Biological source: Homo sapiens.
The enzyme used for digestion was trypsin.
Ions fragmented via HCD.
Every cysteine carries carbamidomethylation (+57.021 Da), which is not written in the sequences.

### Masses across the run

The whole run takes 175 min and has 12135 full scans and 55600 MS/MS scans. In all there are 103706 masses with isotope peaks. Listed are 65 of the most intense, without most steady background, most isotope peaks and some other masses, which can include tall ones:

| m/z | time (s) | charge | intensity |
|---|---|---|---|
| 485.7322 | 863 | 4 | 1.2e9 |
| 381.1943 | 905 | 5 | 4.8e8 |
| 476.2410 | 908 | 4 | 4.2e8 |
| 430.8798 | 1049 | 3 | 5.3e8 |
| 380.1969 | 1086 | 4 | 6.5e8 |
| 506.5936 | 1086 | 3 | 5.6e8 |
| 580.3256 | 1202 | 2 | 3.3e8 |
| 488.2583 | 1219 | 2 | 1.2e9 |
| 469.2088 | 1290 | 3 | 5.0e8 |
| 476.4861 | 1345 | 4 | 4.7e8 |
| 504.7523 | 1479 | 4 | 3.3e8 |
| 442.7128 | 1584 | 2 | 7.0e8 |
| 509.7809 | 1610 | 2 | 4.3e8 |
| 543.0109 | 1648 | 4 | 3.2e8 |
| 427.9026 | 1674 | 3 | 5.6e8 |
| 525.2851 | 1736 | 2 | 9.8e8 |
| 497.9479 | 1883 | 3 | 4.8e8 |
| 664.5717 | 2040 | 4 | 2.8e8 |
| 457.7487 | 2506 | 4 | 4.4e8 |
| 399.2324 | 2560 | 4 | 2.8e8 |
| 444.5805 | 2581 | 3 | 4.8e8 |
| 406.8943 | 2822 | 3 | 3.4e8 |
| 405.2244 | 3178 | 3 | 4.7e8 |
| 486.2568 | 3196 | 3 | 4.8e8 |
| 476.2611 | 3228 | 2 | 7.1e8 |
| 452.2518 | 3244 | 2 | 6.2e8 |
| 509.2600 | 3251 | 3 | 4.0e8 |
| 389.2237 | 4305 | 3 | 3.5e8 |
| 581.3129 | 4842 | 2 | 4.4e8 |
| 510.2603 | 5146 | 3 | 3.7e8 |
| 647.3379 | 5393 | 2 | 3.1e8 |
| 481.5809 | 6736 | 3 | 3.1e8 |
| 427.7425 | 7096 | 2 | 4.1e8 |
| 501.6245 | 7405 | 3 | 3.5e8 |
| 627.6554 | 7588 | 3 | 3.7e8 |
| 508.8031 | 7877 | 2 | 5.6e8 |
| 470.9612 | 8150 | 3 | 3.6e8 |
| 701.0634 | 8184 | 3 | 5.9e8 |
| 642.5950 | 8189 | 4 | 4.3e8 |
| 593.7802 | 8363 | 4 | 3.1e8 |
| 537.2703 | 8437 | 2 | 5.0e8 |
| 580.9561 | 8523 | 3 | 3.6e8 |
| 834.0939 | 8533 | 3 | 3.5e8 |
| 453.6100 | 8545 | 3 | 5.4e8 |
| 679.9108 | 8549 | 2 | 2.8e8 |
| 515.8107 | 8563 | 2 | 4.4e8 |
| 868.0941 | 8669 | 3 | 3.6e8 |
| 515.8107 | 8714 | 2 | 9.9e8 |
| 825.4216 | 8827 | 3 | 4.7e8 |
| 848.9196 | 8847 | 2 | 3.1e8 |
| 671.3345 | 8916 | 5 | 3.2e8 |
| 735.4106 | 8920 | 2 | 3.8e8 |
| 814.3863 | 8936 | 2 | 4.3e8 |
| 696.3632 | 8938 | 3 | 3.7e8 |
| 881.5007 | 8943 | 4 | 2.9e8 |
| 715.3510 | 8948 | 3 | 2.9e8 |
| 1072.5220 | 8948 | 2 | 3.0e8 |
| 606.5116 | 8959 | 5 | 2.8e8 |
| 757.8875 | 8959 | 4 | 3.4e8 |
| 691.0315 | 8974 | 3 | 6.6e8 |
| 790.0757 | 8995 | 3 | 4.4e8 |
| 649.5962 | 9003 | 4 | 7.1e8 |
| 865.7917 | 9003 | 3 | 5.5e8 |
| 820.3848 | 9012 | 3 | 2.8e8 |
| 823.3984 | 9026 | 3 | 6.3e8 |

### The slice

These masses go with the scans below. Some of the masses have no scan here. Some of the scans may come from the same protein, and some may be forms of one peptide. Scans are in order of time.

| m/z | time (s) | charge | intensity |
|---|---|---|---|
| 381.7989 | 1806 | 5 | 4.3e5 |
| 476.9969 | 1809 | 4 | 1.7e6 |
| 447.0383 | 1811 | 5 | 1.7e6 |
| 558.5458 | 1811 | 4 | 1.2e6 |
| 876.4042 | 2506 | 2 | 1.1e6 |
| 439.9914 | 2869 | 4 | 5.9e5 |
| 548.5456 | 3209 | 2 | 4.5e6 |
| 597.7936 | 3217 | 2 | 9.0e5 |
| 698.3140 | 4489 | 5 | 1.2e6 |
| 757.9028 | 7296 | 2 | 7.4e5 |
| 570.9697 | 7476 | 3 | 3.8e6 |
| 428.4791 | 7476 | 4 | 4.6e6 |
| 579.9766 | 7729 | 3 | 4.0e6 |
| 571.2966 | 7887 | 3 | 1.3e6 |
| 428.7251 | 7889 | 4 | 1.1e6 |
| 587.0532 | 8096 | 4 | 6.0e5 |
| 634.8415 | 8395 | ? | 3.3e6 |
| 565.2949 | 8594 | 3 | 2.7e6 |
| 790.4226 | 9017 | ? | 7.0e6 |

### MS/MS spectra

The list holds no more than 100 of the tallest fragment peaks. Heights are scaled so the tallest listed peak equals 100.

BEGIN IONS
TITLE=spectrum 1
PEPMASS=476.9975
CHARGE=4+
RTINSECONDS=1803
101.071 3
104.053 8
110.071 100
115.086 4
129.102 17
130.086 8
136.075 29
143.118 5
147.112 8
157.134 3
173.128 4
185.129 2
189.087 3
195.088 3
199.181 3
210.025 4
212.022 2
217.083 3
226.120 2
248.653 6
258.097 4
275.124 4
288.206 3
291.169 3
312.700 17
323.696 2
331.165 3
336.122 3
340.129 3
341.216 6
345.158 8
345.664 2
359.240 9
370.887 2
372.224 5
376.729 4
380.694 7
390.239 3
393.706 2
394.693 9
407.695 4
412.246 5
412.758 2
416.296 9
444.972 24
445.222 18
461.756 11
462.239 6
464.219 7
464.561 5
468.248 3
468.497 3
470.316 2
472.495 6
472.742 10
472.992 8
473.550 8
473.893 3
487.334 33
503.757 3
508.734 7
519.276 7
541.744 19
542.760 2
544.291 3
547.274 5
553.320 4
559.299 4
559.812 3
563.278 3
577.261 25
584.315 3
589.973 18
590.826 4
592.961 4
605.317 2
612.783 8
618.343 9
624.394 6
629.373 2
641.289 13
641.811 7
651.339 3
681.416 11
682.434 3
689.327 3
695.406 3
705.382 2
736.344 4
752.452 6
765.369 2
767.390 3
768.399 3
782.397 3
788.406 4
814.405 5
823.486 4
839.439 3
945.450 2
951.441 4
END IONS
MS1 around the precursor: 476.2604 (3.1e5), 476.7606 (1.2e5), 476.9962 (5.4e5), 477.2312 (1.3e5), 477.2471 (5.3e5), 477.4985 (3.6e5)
Assignment: HHREEVYMAAGHALRK (0.99)
Protein: Protein phosphatase 1 regulatory subunit 29 (ELFN2, Q5R3F8)
Peak annotations: immonium H (110.071) | y4 (487.334) | immonium Y (136.075) | b9++ (577.261) | b8++ (541.744) | y15+++ (589.973) | y1-H2O (129.102) | y5++ (312.700) | b11++ (641.289) | y6 (681.416) | precursor-NH3++++ (472.742) | y3 (416.296) | b6++ (394.693) | y1 (147.112) | precursor-NH3++++ isotope (472.992) | y1-NH3 (130.086) | b12+++ (473.550) | immonium M (104.053) | b5++ (345.158) | b10++ (612.783) | y5 (624.394) | y7 (752.452) | precursor-H2O++++ (472.495) | y8++ (412.246) | b2 (275.124) | y10++ (559.299) | y7++ (376.729) | y8 (823.486) | b7 (951.441) | b13-H2O++ (736.344) | int. AL-CO (157.134) | y14+++ (544.291) | int. GH (195.088) | int. AL (185.129)

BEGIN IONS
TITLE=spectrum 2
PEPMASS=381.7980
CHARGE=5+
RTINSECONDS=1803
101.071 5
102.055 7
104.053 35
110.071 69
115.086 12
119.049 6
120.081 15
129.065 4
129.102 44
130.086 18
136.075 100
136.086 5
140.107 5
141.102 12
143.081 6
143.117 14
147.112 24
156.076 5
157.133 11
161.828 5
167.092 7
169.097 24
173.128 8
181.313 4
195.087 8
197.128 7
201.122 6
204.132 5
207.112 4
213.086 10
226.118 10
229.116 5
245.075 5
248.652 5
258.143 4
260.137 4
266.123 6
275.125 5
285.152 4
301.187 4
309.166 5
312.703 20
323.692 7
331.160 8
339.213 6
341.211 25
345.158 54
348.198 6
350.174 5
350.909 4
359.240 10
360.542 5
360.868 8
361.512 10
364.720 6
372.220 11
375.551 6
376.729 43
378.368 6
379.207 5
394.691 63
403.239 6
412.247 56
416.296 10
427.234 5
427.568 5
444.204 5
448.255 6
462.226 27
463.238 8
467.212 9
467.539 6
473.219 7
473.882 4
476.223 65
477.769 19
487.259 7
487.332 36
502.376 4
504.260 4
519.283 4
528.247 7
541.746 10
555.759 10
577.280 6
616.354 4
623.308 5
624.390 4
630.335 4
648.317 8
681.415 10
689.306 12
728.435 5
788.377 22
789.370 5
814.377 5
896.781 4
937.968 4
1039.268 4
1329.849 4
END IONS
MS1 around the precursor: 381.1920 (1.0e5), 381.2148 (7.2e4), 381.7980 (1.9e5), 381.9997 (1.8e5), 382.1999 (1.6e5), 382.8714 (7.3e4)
Same neutral mass as scan 1, at another charge and at about the same time. The peaks in common include that scan's y1, y3, y4, y5, y5++, y6, y7++ and y8++.
Assignment: HHREEVYMAAGHALRK (0.99)
Protein: Protein phosphatase 1 regulatory subunit 29 (ELFN2, Q5R3F8)
Peak annotations: immonium Y (136.075) | immonium H (110.071) | b7++ (476.223) | b6++ (394.691) | y8++ (412.247) | b5++ (345.158) | y1-H2O (129.102) | y7++ (376.729) | y4 (487.332) | immonium M (104.053) | y6++ (341.211) | y1 (147.112) | b6 (788.377) | y5++ (312.703) | y9++ (477.769) | y1-NH3 (130.086) | int. AA-CO (115.086) | b5 (689.306) | y3 (416.296) | b8++ (541.746) | y6 (681.415) | b7-H2O++ (467.212) | int. GH (195.087) | int. GH-CO (167.092) | immonium E (102.055) | int. AA (143.081) | int. EV-CO (201.122) | int. AGH (266.123) | int. GHAL (379.207) | int. EV (229.116) | int. AG-CO (101.071) | b2 (275.125) | b3-H2O++ (207.112) | y5 (624.390) | int. AG (129.065)

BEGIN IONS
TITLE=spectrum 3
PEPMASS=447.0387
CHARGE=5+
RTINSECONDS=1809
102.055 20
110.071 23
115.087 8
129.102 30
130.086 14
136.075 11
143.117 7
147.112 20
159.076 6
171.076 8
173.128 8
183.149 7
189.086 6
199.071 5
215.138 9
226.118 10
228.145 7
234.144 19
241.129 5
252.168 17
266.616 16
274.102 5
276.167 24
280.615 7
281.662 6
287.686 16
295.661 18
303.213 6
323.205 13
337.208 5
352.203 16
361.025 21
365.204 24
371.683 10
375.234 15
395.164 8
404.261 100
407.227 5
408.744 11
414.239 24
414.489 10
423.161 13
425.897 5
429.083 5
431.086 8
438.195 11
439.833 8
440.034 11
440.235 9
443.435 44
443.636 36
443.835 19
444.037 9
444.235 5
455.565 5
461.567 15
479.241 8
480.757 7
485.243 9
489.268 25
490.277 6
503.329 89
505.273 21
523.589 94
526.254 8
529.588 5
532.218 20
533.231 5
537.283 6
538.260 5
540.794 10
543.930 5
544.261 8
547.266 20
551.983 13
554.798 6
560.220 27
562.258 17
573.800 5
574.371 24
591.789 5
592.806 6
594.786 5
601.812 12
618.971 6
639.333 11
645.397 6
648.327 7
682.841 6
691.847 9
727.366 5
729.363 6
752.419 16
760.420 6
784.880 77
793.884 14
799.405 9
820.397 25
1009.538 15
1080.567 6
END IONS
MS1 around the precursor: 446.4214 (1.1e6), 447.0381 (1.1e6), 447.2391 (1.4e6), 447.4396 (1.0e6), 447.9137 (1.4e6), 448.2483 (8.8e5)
Assignment: ESSHHPLQRQLSADAAVTRK (0.90)
Protein: Protein phosphatase 1 regulatory subunit 29 (ELFN2, Q5R3F8)
Peak annotations: y3 (404.261) | y4 (503.329) | b14-H2O++ (784.880) | precursor-H2O^5 (443.435) | precursor-NH3^5 (443.636) | y1-H2O (129.102) | b5-H2O (560.220) | b15-H2O++ (820.397) | y5 (574.371) | immonium H (110.071) | a1 (102.055) | y1 (147.112) | precursor-NH3^5 isotope (443.835) | y4++ (252.168) | y5++ (287.686) | y1-NH3 (130.086) | b14++ (793.884) | y6++ (323.205) | b4-H2O (423.161) | y15+++ (551.983) | b12-H2O++ (691.847) | precursor-NH3^5 2nd isotope (444.037) | b11-H2O++ (648.327) | b5-H2O++ (280.615) | y6 (645.397) | a2 (189.086) | y2 (303.213) | int. SA (159.076) | b13-H2O++ (727.366) | int. SAD (274.102) | b14+++ (529.588) | precursor-NH3^5 3rd isotope (444.235) | b10-H2O++ (591.789) | y8-H2O++ (407.227) | b2-H2O (199.071)

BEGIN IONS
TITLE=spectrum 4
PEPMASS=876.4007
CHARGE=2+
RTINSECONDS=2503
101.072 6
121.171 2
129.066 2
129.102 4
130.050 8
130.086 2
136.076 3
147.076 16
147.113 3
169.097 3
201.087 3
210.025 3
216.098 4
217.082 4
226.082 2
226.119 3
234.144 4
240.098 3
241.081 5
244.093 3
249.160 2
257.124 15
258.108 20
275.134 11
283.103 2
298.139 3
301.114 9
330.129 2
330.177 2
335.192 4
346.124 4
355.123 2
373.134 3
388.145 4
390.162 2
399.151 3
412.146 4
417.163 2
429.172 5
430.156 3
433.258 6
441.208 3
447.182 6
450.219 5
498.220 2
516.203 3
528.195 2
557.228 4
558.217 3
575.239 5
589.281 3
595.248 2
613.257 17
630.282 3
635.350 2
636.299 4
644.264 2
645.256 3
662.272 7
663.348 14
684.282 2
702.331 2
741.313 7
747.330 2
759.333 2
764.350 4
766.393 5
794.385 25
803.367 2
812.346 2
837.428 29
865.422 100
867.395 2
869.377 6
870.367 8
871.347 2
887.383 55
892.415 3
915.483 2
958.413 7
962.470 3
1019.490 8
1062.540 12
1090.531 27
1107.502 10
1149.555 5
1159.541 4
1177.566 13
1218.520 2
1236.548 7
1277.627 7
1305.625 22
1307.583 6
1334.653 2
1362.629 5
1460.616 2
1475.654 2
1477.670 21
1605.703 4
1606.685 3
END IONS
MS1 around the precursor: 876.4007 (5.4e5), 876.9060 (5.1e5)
Assignment: IYRTEMAPGASQGDQQ (0.99)
Protein: CKLF-like MARVEL transmembrane domain-containing protein 5 (CMTM5, Q96DZ9)
Peak annotations: b7 (865.422) | y9 (887.383) | a7 (837.428) | b10 (1090.531) | b6 (794.385) | b12 (1305.625) | b14 (1477.670) | y2-NH3 (258.108) | y1 (147.076) | y2-H2O (257.124) | b5 (663.348) | b11 (1177.566) | a10 (1062.540) | y2 (275.134) | int. QGD (301.114) | y9-NH3 (870.367) | y1-NH3 (130.050) | b9 (1019.490) | a12 (1277.627) | y10 (958.413) | y6 (662.272) | immonium Q (101.072) | y9-H2O (869.377) | y4 (447.182) | b3 (433.258) | a6 (766.393) | y5 (575.239) | b13 (1362.629) | y4-H2O (429.172) | b15 (1605.703) | b11-H2O (1159.541) | y5-H2O (557.228) | int. SQGD (388.145) | int. SQ (216.098) | y4-NH3 (430.156) | int. PGASQ (441.208) | int. DQ (244.093) | y6-NH3 (645.256) | b11++ (589.281) | y5-NH3 (558.217) | b8 (962.470) | int. AP (169.097) | int. APG (226.119) | y3-NH3 (373.134) | immonium Y (136.076) | a2 (249.160) | y6-H2O (644.264) | precursor-H2O++ (867.395) | y1-H2O (129.066) | y3 (390.162) | y14 (1475.654) | a5 (635.350) | a13 (1334.653) | b15++ (803.367) | y12 (1218.520)

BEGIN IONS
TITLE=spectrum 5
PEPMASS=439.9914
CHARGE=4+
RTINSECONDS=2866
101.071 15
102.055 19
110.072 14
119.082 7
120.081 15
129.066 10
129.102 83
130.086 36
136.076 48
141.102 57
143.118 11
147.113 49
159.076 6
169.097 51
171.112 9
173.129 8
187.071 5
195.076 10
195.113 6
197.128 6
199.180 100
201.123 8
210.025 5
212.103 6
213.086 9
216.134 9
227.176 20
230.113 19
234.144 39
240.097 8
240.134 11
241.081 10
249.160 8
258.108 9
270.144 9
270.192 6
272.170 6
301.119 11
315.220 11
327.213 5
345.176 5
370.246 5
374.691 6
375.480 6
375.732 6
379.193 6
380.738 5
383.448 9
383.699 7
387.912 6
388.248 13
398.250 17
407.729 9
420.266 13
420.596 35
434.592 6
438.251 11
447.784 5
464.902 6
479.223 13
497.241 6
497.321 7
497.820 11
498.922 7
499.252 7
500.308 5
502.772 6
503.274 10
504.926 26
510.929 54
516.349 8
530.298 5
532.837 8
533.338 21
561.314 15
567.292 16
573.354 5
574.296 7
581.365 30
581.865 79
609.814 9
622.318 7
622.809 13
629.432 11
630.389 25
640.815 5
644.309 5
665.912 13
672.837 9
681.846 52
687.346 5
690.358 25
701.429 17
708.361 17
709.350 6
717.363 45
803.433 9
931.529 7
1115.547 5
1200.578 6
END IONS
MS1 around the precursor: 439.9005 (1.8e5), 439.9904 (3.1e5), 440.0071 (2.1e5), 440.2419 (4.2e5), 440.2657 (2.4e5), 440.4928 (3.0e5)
Assignment: IIPATQEEDRLKESK (0.99)
Protein: MAGUK p55 subfamily member 3 (MPP3, Q13368)
Peak annotations: a2 (199.180) | y1-H2O (129.102) | y13+++ (510.929) | y11++ (681.846) | y1 (147.113) | y12++ (717.363) | y2 (234.144) | y1-NH3 (130.086) | b2 (227.176) | immonium E (102.055) | y12-H2O++ (708.361) | y9++ (567.292) | immonium Q (101.071) | y10-NH3++ (622.809) | y7++ (438.251) | int. PAT (270.144) | y2-H2O (216.134) | y13++++ (383.448) | y11-H2O++ (672.837) | y10-H2O++ (622.318) | y13++++ isotope (383.699) | y8++ (502.772) | y6++ (380.738) | y3-H2O (345.176)
Probably mixed in: RIQYEIKQIK, 3+, precursor 440.27. Ions: b2 (270.192) | b3 (398.250) | y4 (516.349) | b4 (561.314) | y5 (629.432) | b5 (690.358) | b7 (931.529)

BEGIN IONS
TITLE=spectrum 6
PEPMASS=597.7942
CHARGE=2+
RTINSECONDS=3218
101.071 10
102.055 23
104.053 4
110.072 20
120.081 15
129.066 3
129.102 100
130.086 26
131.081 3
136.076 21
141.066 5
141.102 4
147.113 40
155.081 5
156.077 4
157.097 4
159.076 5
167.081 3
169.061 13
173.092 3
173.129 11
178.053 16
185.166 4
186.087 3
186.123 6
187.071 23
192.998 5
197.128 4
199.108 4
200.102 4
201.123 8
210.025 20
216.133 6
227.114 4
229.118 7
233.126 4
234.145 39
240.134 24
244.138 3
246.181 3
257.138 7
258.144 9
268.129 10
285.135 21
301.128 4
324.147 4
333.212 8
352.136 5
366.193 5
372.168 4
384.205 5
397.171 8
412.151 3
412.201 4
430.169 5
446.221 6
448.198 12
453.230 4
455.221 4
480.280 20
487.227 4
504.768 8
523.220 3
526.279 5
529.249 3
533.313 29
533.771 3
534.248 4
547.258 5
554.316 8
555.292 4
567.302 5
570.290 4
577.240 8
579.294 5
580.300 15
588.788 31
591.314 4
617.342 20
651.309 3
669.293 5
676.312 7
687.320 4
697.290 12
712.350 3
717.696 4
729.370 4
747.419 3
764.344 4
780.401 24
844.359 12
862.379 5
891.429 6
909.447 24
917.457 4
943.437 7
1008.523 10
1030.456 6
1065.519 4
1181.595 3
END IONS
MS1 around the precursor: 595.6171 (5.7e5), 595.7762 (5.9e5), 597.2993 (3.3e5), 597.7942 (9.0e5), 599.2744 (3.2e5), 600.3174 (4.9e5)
Assignment: EGVEYHFVSK (0.99)
Protein: MAGUK p55 subfamily member 3 (MPP3, Q13368)
Peak annotations: y1-H2O (129.102) | y1 (147.113) | y2 (234.145) | precursor-H2O++ (588.788) | y1-NH3 (130.086) | y7 (909.447) | y6 (780.401) | b2 (187.071) | a1 (102.055) | immonium Y (136.076) | int. HF (285.135) | immonium H (110.072) | y4 (480.280) | y5 (617.342) | immonium F (120.081) | b2-H2O (169.061) | int. YHF (448.198) | b7-H2O (844.359) | b6-H2O (697.290) | b3-H2O (268.129) | y8 (1008.523) | a3 (258.144) | b4-H2O (397.171) | int. VE-CO (201.123) | y8++ (504.768) | y3 (333.212) | int. EYHF (577.240) | b8-H2O (943.437) | int. VE (229.118) | int. HF-CO (257.138) | y7-H2O (891.429) | y2-H2O (216.133) | b9-H2O (1030.456) | y7-H2O++ (446.221) | b7 (862.379) | int. EYH (430.169) | a2 (159.076) | int. HFV (384.205) | int. YH (301.128) | int. GV (157.097) | y9 (1065.519) | y7++ (455.221)

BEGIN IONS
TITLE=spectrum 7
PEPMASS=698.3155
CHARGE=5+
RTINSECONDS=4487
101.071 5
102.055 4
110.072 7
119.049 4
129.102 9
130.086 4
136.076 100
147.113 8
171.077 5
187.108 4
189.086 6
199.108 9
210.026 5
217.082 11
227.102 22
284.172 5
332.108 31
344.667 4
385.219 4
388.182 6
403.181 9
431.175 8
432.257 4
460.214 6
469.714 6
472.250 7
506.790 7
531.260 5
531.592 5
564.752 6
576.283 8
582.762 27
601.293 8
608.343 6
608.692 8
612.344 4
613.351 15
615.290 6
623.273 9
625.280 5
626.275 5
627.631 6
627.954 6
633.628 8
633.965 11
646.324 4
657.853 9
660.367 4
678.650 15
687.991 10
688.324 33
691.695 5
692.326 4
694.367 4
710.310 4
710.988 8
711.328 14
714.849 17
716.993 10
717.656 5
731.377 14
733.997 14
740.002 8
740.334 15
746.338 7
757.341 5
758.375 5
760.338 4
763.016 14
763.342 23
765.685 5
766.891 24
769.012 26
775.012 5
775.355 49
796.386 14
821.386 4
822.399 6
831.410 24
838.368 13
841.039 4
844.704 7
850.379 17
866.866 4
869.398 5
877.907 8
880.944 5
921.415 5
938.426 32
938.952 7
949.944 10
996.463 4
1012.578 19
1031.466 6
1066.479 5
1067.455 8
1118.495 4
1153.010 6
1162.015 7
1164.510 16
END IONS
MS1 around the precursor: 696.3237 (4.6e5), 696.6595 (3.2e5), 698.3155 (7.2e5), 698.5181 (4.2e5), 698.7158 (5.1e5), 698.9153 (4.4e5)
Assignment: RDSTYSQLSPRHYYSGYSSSPEYSSESTHK picked at isotope +1 (0.99)
Protein: Protein phosphatase 1 regulatory subunit 29 (ELFN2, Q5R3F8)
Peak annotations: immonium Y (136.076) | y7 (775.355) | y6 (688.324) | y8 (938.426) | y10++ (582.762) | int. PE (227.102) | b22+++ (850.379) | b12++ (714.849) | y10 (1164.510) | b13++ (796.386) | b7 (838.368) | int. SE (217.082) | b16+++ isotope (633.965) | b16++ (949.944) | b18+++ (716.993) | b17+++ (687.991) | b5 (623.273) | int. PE-CO (199.108) | y1-H2O (129.102) | y1 (147.113) | b14++ (877.907) | y5 (601.293) | y9 (1067.455) | b16+++ (633.628) | y4 (472.250) | b20++ (1162.015) | immonium H (110.072) | b4 (460.214) | int. ST (189.086) | y7++ (388.182) | b17++ (1031.466) | b20-H2O++ (1153.010) | y8++ (469.714) | b13+++ isotope (531.592) | b20+++ (775.012) | y2 (284.172) | b18-NH3++ (1066.479) | y7-H2O (757.341) | y11++ (626.275) | b14-NH3++ (869.398) | b13+++ (531.260) | int. ST-H2O (171.077) | immonium Q (101.071) | y6++ (344.667) | b6 (710.310) | y1-NH3 (130.086) | y3 (385.219) | b11++ (646.324) | immonium E (102.055) | b19++ (1118.495) | y16++ (866.866)

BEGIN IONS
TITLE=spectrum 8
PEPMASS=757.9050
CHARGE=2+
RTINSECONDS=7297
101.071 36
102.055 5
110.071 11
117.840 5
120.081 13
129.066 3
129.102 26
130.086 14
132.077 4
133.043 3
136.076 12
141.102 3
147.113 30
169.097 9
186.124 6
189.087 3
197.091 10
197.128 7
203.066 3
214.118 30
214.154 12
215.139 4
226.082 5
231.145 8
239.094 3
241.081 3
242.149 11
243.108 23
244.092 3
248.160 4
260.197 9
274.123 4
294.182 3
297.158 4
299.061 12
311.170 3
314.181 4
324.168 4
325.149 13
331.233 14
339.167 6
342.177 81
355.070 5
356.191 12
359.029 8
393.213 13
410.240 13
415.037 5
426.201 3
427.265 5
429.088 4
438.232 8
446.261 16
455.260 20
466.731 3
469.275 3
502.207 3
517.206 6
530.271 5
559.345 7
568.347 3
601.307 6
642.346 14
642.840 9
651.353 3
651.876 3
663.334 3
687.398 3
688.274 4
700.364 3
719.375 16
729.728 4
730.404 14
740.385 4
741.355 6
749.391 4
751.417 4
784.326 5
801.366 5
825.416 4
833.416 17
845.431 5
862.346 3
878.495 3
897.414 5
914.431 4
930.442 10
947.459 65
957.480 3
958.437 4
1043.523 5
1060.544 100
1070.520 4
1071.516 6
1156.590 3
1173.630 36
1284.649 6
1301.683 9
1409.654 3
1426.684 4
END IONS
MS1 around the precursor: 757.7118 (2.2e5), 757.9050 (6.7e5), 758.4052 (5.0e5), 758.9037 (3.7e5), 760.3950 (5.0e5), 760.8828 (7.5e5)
Assignment: VNQIINNCIDALK (0.99)
Protein: Protein phosphatase 1 regulatory subunit 29 (ELFN2, Q5R3F8) (or a close relative)
Peak annotations: y9 (1060.544) | b3 (342.177) | y8 (947.459) | y10 (1173.630) | immonium Q (101.071) | y1 (147.113) | b2 (214.118) | y1-H2O (129.102) | int. NQ (243.108) | b4 (455.260) | y7 (833.416) | y4 (446.261) | y6 (719.375) | y11-H2O++ (642.346) | y1-NH3 (130.086) | y3 (331.233) | b3-NH3 (325.149) | int. NQI (356.191) | int. QI-CO (214.154) | int. QI (242.149) | b2-NH3 (197.091) | y8-NH3 (930.442) | y11 (1301.683) | y2 (260.197) | b4-NH3 (438.232) | y5 (559.345) | y11-NH3 (1284.649) | a2 (186.124) | a4 (427.265) | y9-NH3 (1043.523) | b3-H2O (324.168) | precursor-NH3++ (749.391) | int. CI (274.123) | a3 (314.181) | immonium C(cam) (133.043) | int. INNC (502.207) | int. NQII (469.275) | b5 (568.347) | y11++ (651.353)

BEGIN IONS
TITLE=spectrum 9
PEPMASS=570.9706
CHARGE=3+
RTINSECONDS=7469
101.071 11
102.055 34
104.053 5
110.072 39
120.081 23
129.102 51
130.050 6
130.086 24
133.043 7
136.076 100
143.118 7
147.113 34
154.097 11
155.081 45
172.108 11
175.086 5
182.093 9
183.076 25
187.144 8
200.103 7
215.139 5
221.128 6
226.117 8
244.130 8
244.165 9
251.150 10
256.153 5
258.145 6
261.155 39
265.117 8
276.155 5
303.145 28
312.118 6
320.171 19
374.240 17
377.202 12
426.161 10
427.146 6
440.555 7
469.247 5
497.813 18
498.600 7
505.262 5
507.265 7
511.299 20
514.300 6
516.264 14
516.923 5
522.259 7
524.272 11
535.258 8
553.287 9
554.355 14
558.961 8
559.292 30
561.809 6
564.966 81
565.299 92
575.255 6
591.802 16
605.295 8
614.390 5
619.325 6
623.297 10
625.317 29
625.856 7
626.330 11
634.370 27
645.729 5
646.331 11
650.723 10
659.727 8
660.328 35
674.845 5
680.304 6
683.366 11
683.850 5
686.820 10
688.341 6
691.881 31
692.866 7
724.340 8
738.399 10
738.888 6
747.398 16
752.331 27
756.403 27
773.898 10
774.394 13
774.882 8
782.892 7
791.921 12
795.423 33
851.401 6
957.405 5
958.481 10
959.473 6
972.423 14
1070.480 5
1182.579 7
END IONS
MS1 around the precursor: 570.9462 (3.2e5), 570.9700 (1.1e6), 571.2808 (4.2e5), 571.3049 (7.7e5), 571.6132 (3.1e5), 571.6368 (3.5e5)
Assignment: QAEDCITRLIHLNK (0.99)
Protein: Glutathione S-transferase LANCL1 (LANCL1, O43813)
Peak annotations: precursor-NH3+++ (565.299) | precursor-H2O+++ (564.966) | y1-H2O (129.102) | y2 (261.155) | immonium H (110.072) | b11-H2O++ (660.328) | immonium E (102.055) | y1 (147.113) | y11++ (691.881) | y10++ (634.370) | y12++ (756.403) | b2-NH3 (183.076) | y1-NH3 (130.086) | y4 (511.299) | y8++ (497.813) | y3 (374.240) | b10-H2O++ (591.802) | y12-H2O++ (747.398) | y9++ (554.355) | b13-H2O++ isotope (774.394) | y13++ (791.921) | a2 (172.108) | y11-NH3++ (683.366) | a1 (101.071) | b4-H2O (426.161) | b13-H2O++ (773.898) | int. IH (251.150) | b2-H2O (182.093) | y2-NH3 (244.130) | b9-H2O++ (535.258) | int. IT-CO (187.144) | immonium C(cam) (133.043) | y10-NH3++ (625.856) | b2 (200.103) | b13++ (782.892) | b4-NH3 (427.146) | b3-NH3 (312.118) | int. IT (215.139) | y4++ (256.153) | b8-NH3 (957.405)

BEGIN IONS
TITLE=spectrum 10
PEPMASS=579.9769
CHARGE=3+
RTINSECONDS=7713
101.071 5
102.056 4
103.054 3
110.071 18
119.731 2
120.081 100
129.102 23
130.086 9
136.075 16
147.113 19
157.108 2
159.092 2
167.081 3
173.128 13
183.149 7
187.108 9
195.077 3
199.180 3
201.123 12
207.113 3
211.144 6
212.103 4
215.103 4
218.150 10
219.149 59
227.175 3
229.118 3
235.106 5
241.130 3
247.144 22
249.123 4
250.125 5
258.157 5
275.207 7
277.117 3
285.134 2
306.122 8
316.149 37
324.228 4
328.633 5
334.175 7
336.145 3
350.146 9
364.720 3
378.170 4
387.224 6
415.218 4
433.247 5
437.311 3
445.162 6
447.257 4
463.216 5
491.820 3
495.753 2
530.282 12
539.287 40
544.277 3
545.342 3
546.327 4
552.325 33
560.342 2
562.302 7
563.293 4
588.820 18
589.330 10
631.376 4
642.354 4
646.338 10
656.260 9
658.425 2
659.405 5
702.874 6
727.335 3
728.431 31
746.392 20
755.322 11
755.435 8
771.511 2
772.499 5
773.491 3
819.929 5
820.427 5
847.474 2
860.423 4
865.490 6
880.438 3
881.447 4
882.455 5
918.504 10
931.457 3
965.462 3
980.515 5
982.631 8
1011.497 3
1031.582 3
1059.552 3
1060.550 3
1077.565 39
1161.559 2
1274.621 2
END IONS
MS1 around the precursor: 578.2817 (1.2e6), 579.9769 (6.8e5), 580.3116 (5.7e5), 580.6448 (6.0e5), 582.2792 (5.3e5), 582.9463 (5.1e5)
Assignment: VFSLDVPDHPAATGLAK (0.99)
Protein: Protein phosphatase 1 regulatory subunit 29 (ELFN2, Q5R3F8)
Peak annotations: immonium F (120.081) | a2 (219.149) | y11++ (539.287) | y11 (1077.565) | int. SLD (316.149) | y8 (728.431) | y1-H2O (129.102) | b2 (247.144) | y15++ (746.392) | y1 (147.113) | y12++ (588.820) | immonium H (110.071) | y2-NH3 (201.123) | y11-H2O++ (530.282) | y13++ (646.338) | y2 (218.150) | y1-NH3 (130.086) | int. PDH (350.146) | int. DV-CO (187.108) | b3 (334.175) | y9 (865.490) | y14++ (702.874) | y9++ (433.247) | y16++ isotope (820.427) | int. FS (235.106) | y10 (980.515) | int. FSLD (463.216) | y16++ (819.929) | b4 (447.257) | y7 (631.376) | int. DV (215.103) | int. SLDV (415.218) | int. FS-CO (207.113) | y11-NH3 (1060.550) | b5-H2O (544.277) | int. LD (229.118) | y8++ (364.720) | y11-H2O (1059.552) | y13-NH3 (1274.621) | y6 (560.342) | y9-H2O (847.474)

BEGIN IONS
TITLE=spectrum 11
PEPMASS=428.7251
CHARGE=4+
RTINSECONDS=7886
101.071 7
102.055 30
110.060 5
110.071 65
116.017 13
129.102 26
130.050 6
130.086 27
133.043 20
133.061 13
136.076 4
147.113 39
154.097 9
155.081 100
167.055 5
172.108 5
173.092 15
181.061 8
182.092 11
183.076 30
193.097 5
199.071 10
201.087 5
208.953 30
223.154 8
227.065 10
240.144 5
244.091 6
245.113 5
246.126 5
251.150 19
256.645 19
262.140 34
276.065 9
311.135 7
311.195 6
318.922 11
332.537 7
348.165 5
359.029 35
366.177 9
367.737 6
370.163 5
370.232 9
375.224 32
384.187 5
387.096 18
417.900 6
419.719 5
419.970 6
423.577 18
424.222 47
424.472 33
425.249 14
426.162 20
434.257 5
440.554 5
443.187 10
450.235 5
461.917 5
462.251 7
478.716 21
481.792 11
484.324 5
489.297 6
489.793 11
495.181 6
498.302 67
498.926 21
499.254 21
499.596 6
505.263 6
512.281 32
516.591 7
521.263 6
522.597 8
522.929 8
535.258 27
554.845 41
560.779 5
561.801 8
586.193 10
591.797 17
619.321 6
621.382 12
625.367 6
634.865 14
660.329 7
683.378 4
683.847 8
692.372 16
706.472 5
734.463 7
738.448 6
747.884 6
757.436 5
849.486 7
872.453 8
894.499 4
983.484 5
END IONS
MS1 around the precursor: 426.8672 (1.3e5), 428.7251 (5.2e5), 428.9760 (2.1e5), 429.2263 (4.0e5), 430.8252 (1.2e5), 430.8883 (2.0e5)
Relative to scan 9, this peptide measures about 0.98 Da heavier. The peaks in common include that scan's y1. Moved by the same mass, divided by the ion's charge: scan 9's y2 to 262.140, y3 to 375.224, y4 to 512.281, y4++ to 256.645, y8++ to 498.302.
Assignment: QAEDCITRLIHLN[Deamidated]K (0.99)
Protein: Glutathione S-transferase LANCL1 (LANCL1, O43813)
Peak annotations: y8++ (498.302) | immonium H (110.071) | precursor-H2O++++ (424.222) | y9++ (554.845) | y1 (147.113) | y2 (262.140) | precursor-NH3++++ (424.472) | y3 (375.224) | y4 (512.281) | immonium E (102.055) | b2-NH3 (183.076) | b9-H2O++ (535.258) | y1-NH3 (130.086) | y1-H2O (129.102) | b8-H2O++ (478.716) | immonium C(cam) (133.043) | b4-H2O (426.162) | y4++ (256.645) | int. IH (251.150) | y10+++ (423.577) | b10-H2O++ (591.797) | y11++ (692.372) | int. AE-CO (173.092) | y10++ (634.865) | b2-H2O (182.092) | y8-NH3++ (489.793) | b5-H2O (586.193) | y9+++ (370.232) | int. DC (276.065) | int. HLN[Deamidated] (366.177) | int. IH-CO (223.154) | b13+++ isotope (522.929) | b13+++ (522.597) | a1 (101.071) | y8+++ (332.537) | b11-H2O++ (660.329) | y11+++ isotope (462.251) | b3-H2O (311.135) | y5 (625.367) | y12-H2O++ (747.884) | y8-H2O++ (489.297) | y6 (738.448) | int. ITRL (484.324) | a2 (172.108) | y11+++ (461.917) | int. AE (201.087) | y2-NH3 (245.113)

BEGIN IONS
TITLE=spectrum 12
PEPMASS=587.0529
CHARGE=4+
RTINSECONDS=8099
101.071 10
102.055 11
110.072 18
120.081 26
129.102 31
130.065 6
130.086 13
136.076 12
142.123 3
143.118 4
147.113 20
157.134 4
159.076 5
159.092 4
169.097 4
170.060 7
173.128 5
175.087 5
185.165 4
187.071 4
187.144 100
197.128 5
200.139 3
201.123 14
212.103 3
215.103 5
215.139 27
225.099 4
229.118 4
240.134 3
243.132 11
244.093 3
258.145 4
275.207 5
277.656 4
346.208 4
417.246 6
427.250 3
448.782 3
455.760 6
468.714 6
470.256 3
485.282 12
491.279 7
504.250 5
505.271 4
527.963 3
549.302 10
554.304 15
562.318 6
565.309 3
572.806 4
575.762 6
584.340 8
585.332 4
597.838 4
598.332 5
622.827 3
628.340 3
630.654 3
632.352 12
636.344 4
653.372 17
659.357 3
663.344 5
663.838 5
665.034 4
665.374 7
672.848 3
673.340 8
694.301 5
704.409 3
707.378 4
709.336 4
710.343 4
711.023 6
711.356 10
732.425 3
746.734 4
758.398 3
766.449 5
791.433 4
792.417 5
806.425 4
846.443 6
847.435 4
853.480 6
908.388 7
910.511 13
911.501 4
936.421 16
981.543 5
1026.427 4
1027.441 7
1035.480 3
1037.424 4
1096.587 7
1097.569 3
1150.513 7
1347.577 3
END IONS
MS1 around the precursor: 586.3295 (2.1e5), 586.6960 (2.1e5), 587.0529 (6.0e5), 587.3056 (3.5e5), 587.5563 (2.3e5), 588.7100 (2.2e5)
Assignment: TILEMRYGADVDAGSIVHAAQK (0.99)
Protein: Protein phosphatase 1 regulatory subunit 29 (ELFN2, Q5R3F8)
Peak annotations: a2 (187.144) | y1-H2O (129.102) | b2 (215.139) | y1 (147.113) | immonium H (110.072) | y6 (653.372) | y5 (554.304) | int. SI (201.123) | y9 (910.511) | y1-NH3 (130.086) | immonium Y (136.076) | immonium E (102.055) | int. LE (243.132) | y15-NH3++ (711.356) | immonium Q (101.071) | y19+++ (673.340) | y11 (1096.587) | y10++ (491.279) | y4 (417.246) | y9++ (455.760) | y20+++ (711.023) | y8 (853.480) | y10 (981.543) | int. DV (215.103) | y7 (766.449) | int. AD-CO (159.076) | b2-H2O (197.128) | int. SI-CO (173.128) | y12++ (598.332) | y3 (346.208) | y2-NH3 (258.145) | y6-NH3 (636.344) | y5++ (277.656) | int. AD (187.071) | b13-H2O++ (709.336) | y8++ (427.250) | int. GAD (244.093)

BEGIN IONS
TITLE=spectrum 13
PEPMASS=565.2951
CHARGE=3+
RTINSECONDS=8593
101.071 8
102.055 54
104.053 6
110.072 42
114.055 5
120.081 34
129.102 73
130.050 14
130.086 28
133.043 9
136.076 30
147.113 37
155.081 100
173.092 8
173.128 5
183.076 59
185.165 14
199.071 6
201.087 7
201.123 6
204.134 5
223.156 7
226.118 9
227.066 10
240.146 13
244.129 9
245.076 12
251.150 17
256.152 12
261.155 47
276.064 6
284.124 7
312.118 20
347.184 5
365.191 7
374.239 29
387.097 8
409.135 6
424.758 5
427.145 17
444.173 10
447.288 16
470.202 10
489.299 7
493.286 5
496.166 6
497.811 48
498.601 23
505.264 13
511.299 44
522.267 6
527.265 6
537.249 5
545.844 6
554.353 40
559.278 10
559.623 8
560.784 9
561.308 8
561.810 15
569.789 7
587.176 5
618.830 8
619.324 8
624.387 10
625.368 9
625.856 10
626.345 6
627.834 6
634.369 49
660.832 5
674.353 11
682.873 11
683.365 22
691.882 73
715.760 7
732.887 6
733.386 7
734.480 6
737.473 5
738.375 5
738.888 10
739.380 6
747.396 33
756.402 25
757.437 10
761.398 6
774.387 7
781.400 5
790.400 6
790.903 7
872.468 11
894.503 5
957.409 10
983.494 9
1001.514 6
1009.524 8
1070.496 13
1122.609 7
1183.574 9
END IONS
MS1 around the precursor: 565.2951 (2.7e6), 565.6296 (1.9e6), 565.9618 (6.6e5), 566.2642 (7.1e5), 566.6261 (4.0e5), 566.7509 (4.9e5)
Against scan 9, this peptide measures about 17.03 Da lighter. Shared peaks include that scan's y3, y4, y4++, y8++, y9++, y10++, y11++ and y12++. Moved by the same mass, divided by the ion's charge: that scan's b2 to 183.076, b13++ to 774.387.
Assignment: [Gln->pyro-Glu]-QAEDCITRLIHLNK (0.99)
Protein: Glutathione S-transferase LANCL1 (LANCL1, O43813)
Peak annotations: a2 (155.081) | y1-H2O (129.102) | y11++ (691.882) | b2 (183.076) | immonium E (102.055) | y10++ (634.369) | y8++ (497.811) | y2 (261.155) | y4 (511.299) | immonium H (110.072) | y9++ (554.353) | y1 (147.113) | y12-H2O++ (747.396) | y3 (374.239) | y1-NH3 (130.086) | y12++ (756.402) | y11-NH3++ (683.365) | b3 (312.118) | int. IH (251.150) | b4 (427.145) | y7++ (447.288) | b9 (1070.496) | int. ED (245.076) | y4++ (256.152) | y11-H2O++ (682.873) | y5 (624.387) | y10-NH3++ (625.856) | b8-H2O++ (470.202) | b8 (957.409) | int. ED-H2O (227.066) | b10 (1183.574) | y2-NH3 (244.129) | y10-H2O++ (625.368) | immonium C(cam) (133.043) | precursor-NH3+++ (559.623) | int. AE-CO (173.092) | immonium Q (101.071) | a3 (284.124) | int. HLN (365.191) | int. IH-CO (223.156) | y8-NH3++ (489.299) | b13++ (774.387) | int. AE (201.087) | b4-H2O (409.135) | y9-NH3++ (545.844) | int. DC (276.064) | b5 (587.176) | y6 (737.473) | y4-H2O (493.286)

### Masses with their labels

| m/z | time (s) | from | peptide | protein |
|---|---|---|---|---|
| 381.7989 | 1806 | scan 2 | HHREEVYMAAGHALRK | ELFN2 |
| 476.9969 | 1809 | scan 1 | HHREEVYMAAGHALRK | ELFN2 |
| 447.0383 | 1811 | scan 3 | ESSHHPLQRQLSADAAVTRK | ELFN2 |
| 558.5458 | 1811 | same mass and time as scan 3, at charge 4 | ESSHHPLQRQLSADAAVTRK | ELFN2 |
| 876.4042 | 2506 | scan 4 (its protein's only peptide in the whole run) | IYRTEMAPGASQGDQQ | CMTM5 (rests on one peptide) |
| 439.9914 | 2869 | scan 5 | IIPATQEEDRLKESK | MPP3 |
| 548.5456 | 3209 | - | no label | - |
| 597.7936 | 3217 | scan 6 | EGVEYHFVSK | MPP3 |
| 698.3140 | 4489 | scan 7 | RDSTYSQLSPRHYYSGYSSSPEYSSESTHK picked at isotope +1 | ELFN2 |
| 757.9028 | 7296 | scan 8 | VNQIINNCIDALK | ELFN2 (or a close relative) |
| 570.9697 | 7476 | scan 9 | QAEDCITRLIHLNK | LANCL1 |
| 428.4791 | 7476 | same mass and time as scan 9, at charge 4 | QAEDCITRLIHLNK | LANCL1 |
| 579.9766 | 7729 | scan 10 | VFSLDVPDHPAATGLAK | ELFN2 |
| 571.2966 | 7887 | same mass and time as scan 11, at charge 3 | QAEDCITRLIHLN[Deamidated]K | LANCL1 |
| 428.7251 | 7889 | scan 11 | QAEDCITRLIHLN[Deamidated]K | LANCL1 |
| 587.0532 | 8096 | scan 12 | TILEMRYGADVDAGSIVHAAQK | ELFN2 |
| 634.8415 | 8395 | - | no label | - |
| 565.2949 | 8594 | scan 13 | [Gln->pyro-Glu]-QAEDCITRLIHLNK | LANCL1 |
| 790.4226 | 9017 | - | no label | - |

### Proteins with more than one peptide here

- Scans 1, 2, 3, 7, 8, 10 and 12: 6 peptides of Protein phosphatase 1 regulatory subunit 29 (ELFN2, Q5R3F8). These scans cover residues 437-458, 544-556, 608-627, 642-658, 739-768 and 779-794 of its 820 residues. 1 of the peptides could also come from a close relative.
- Scans 5 and 6: 2 peptides of MAGUK p55 subfamily member 3 (MPP3, Q13368). These scans cover residues 214-228 and 430-439 of its 585 residues.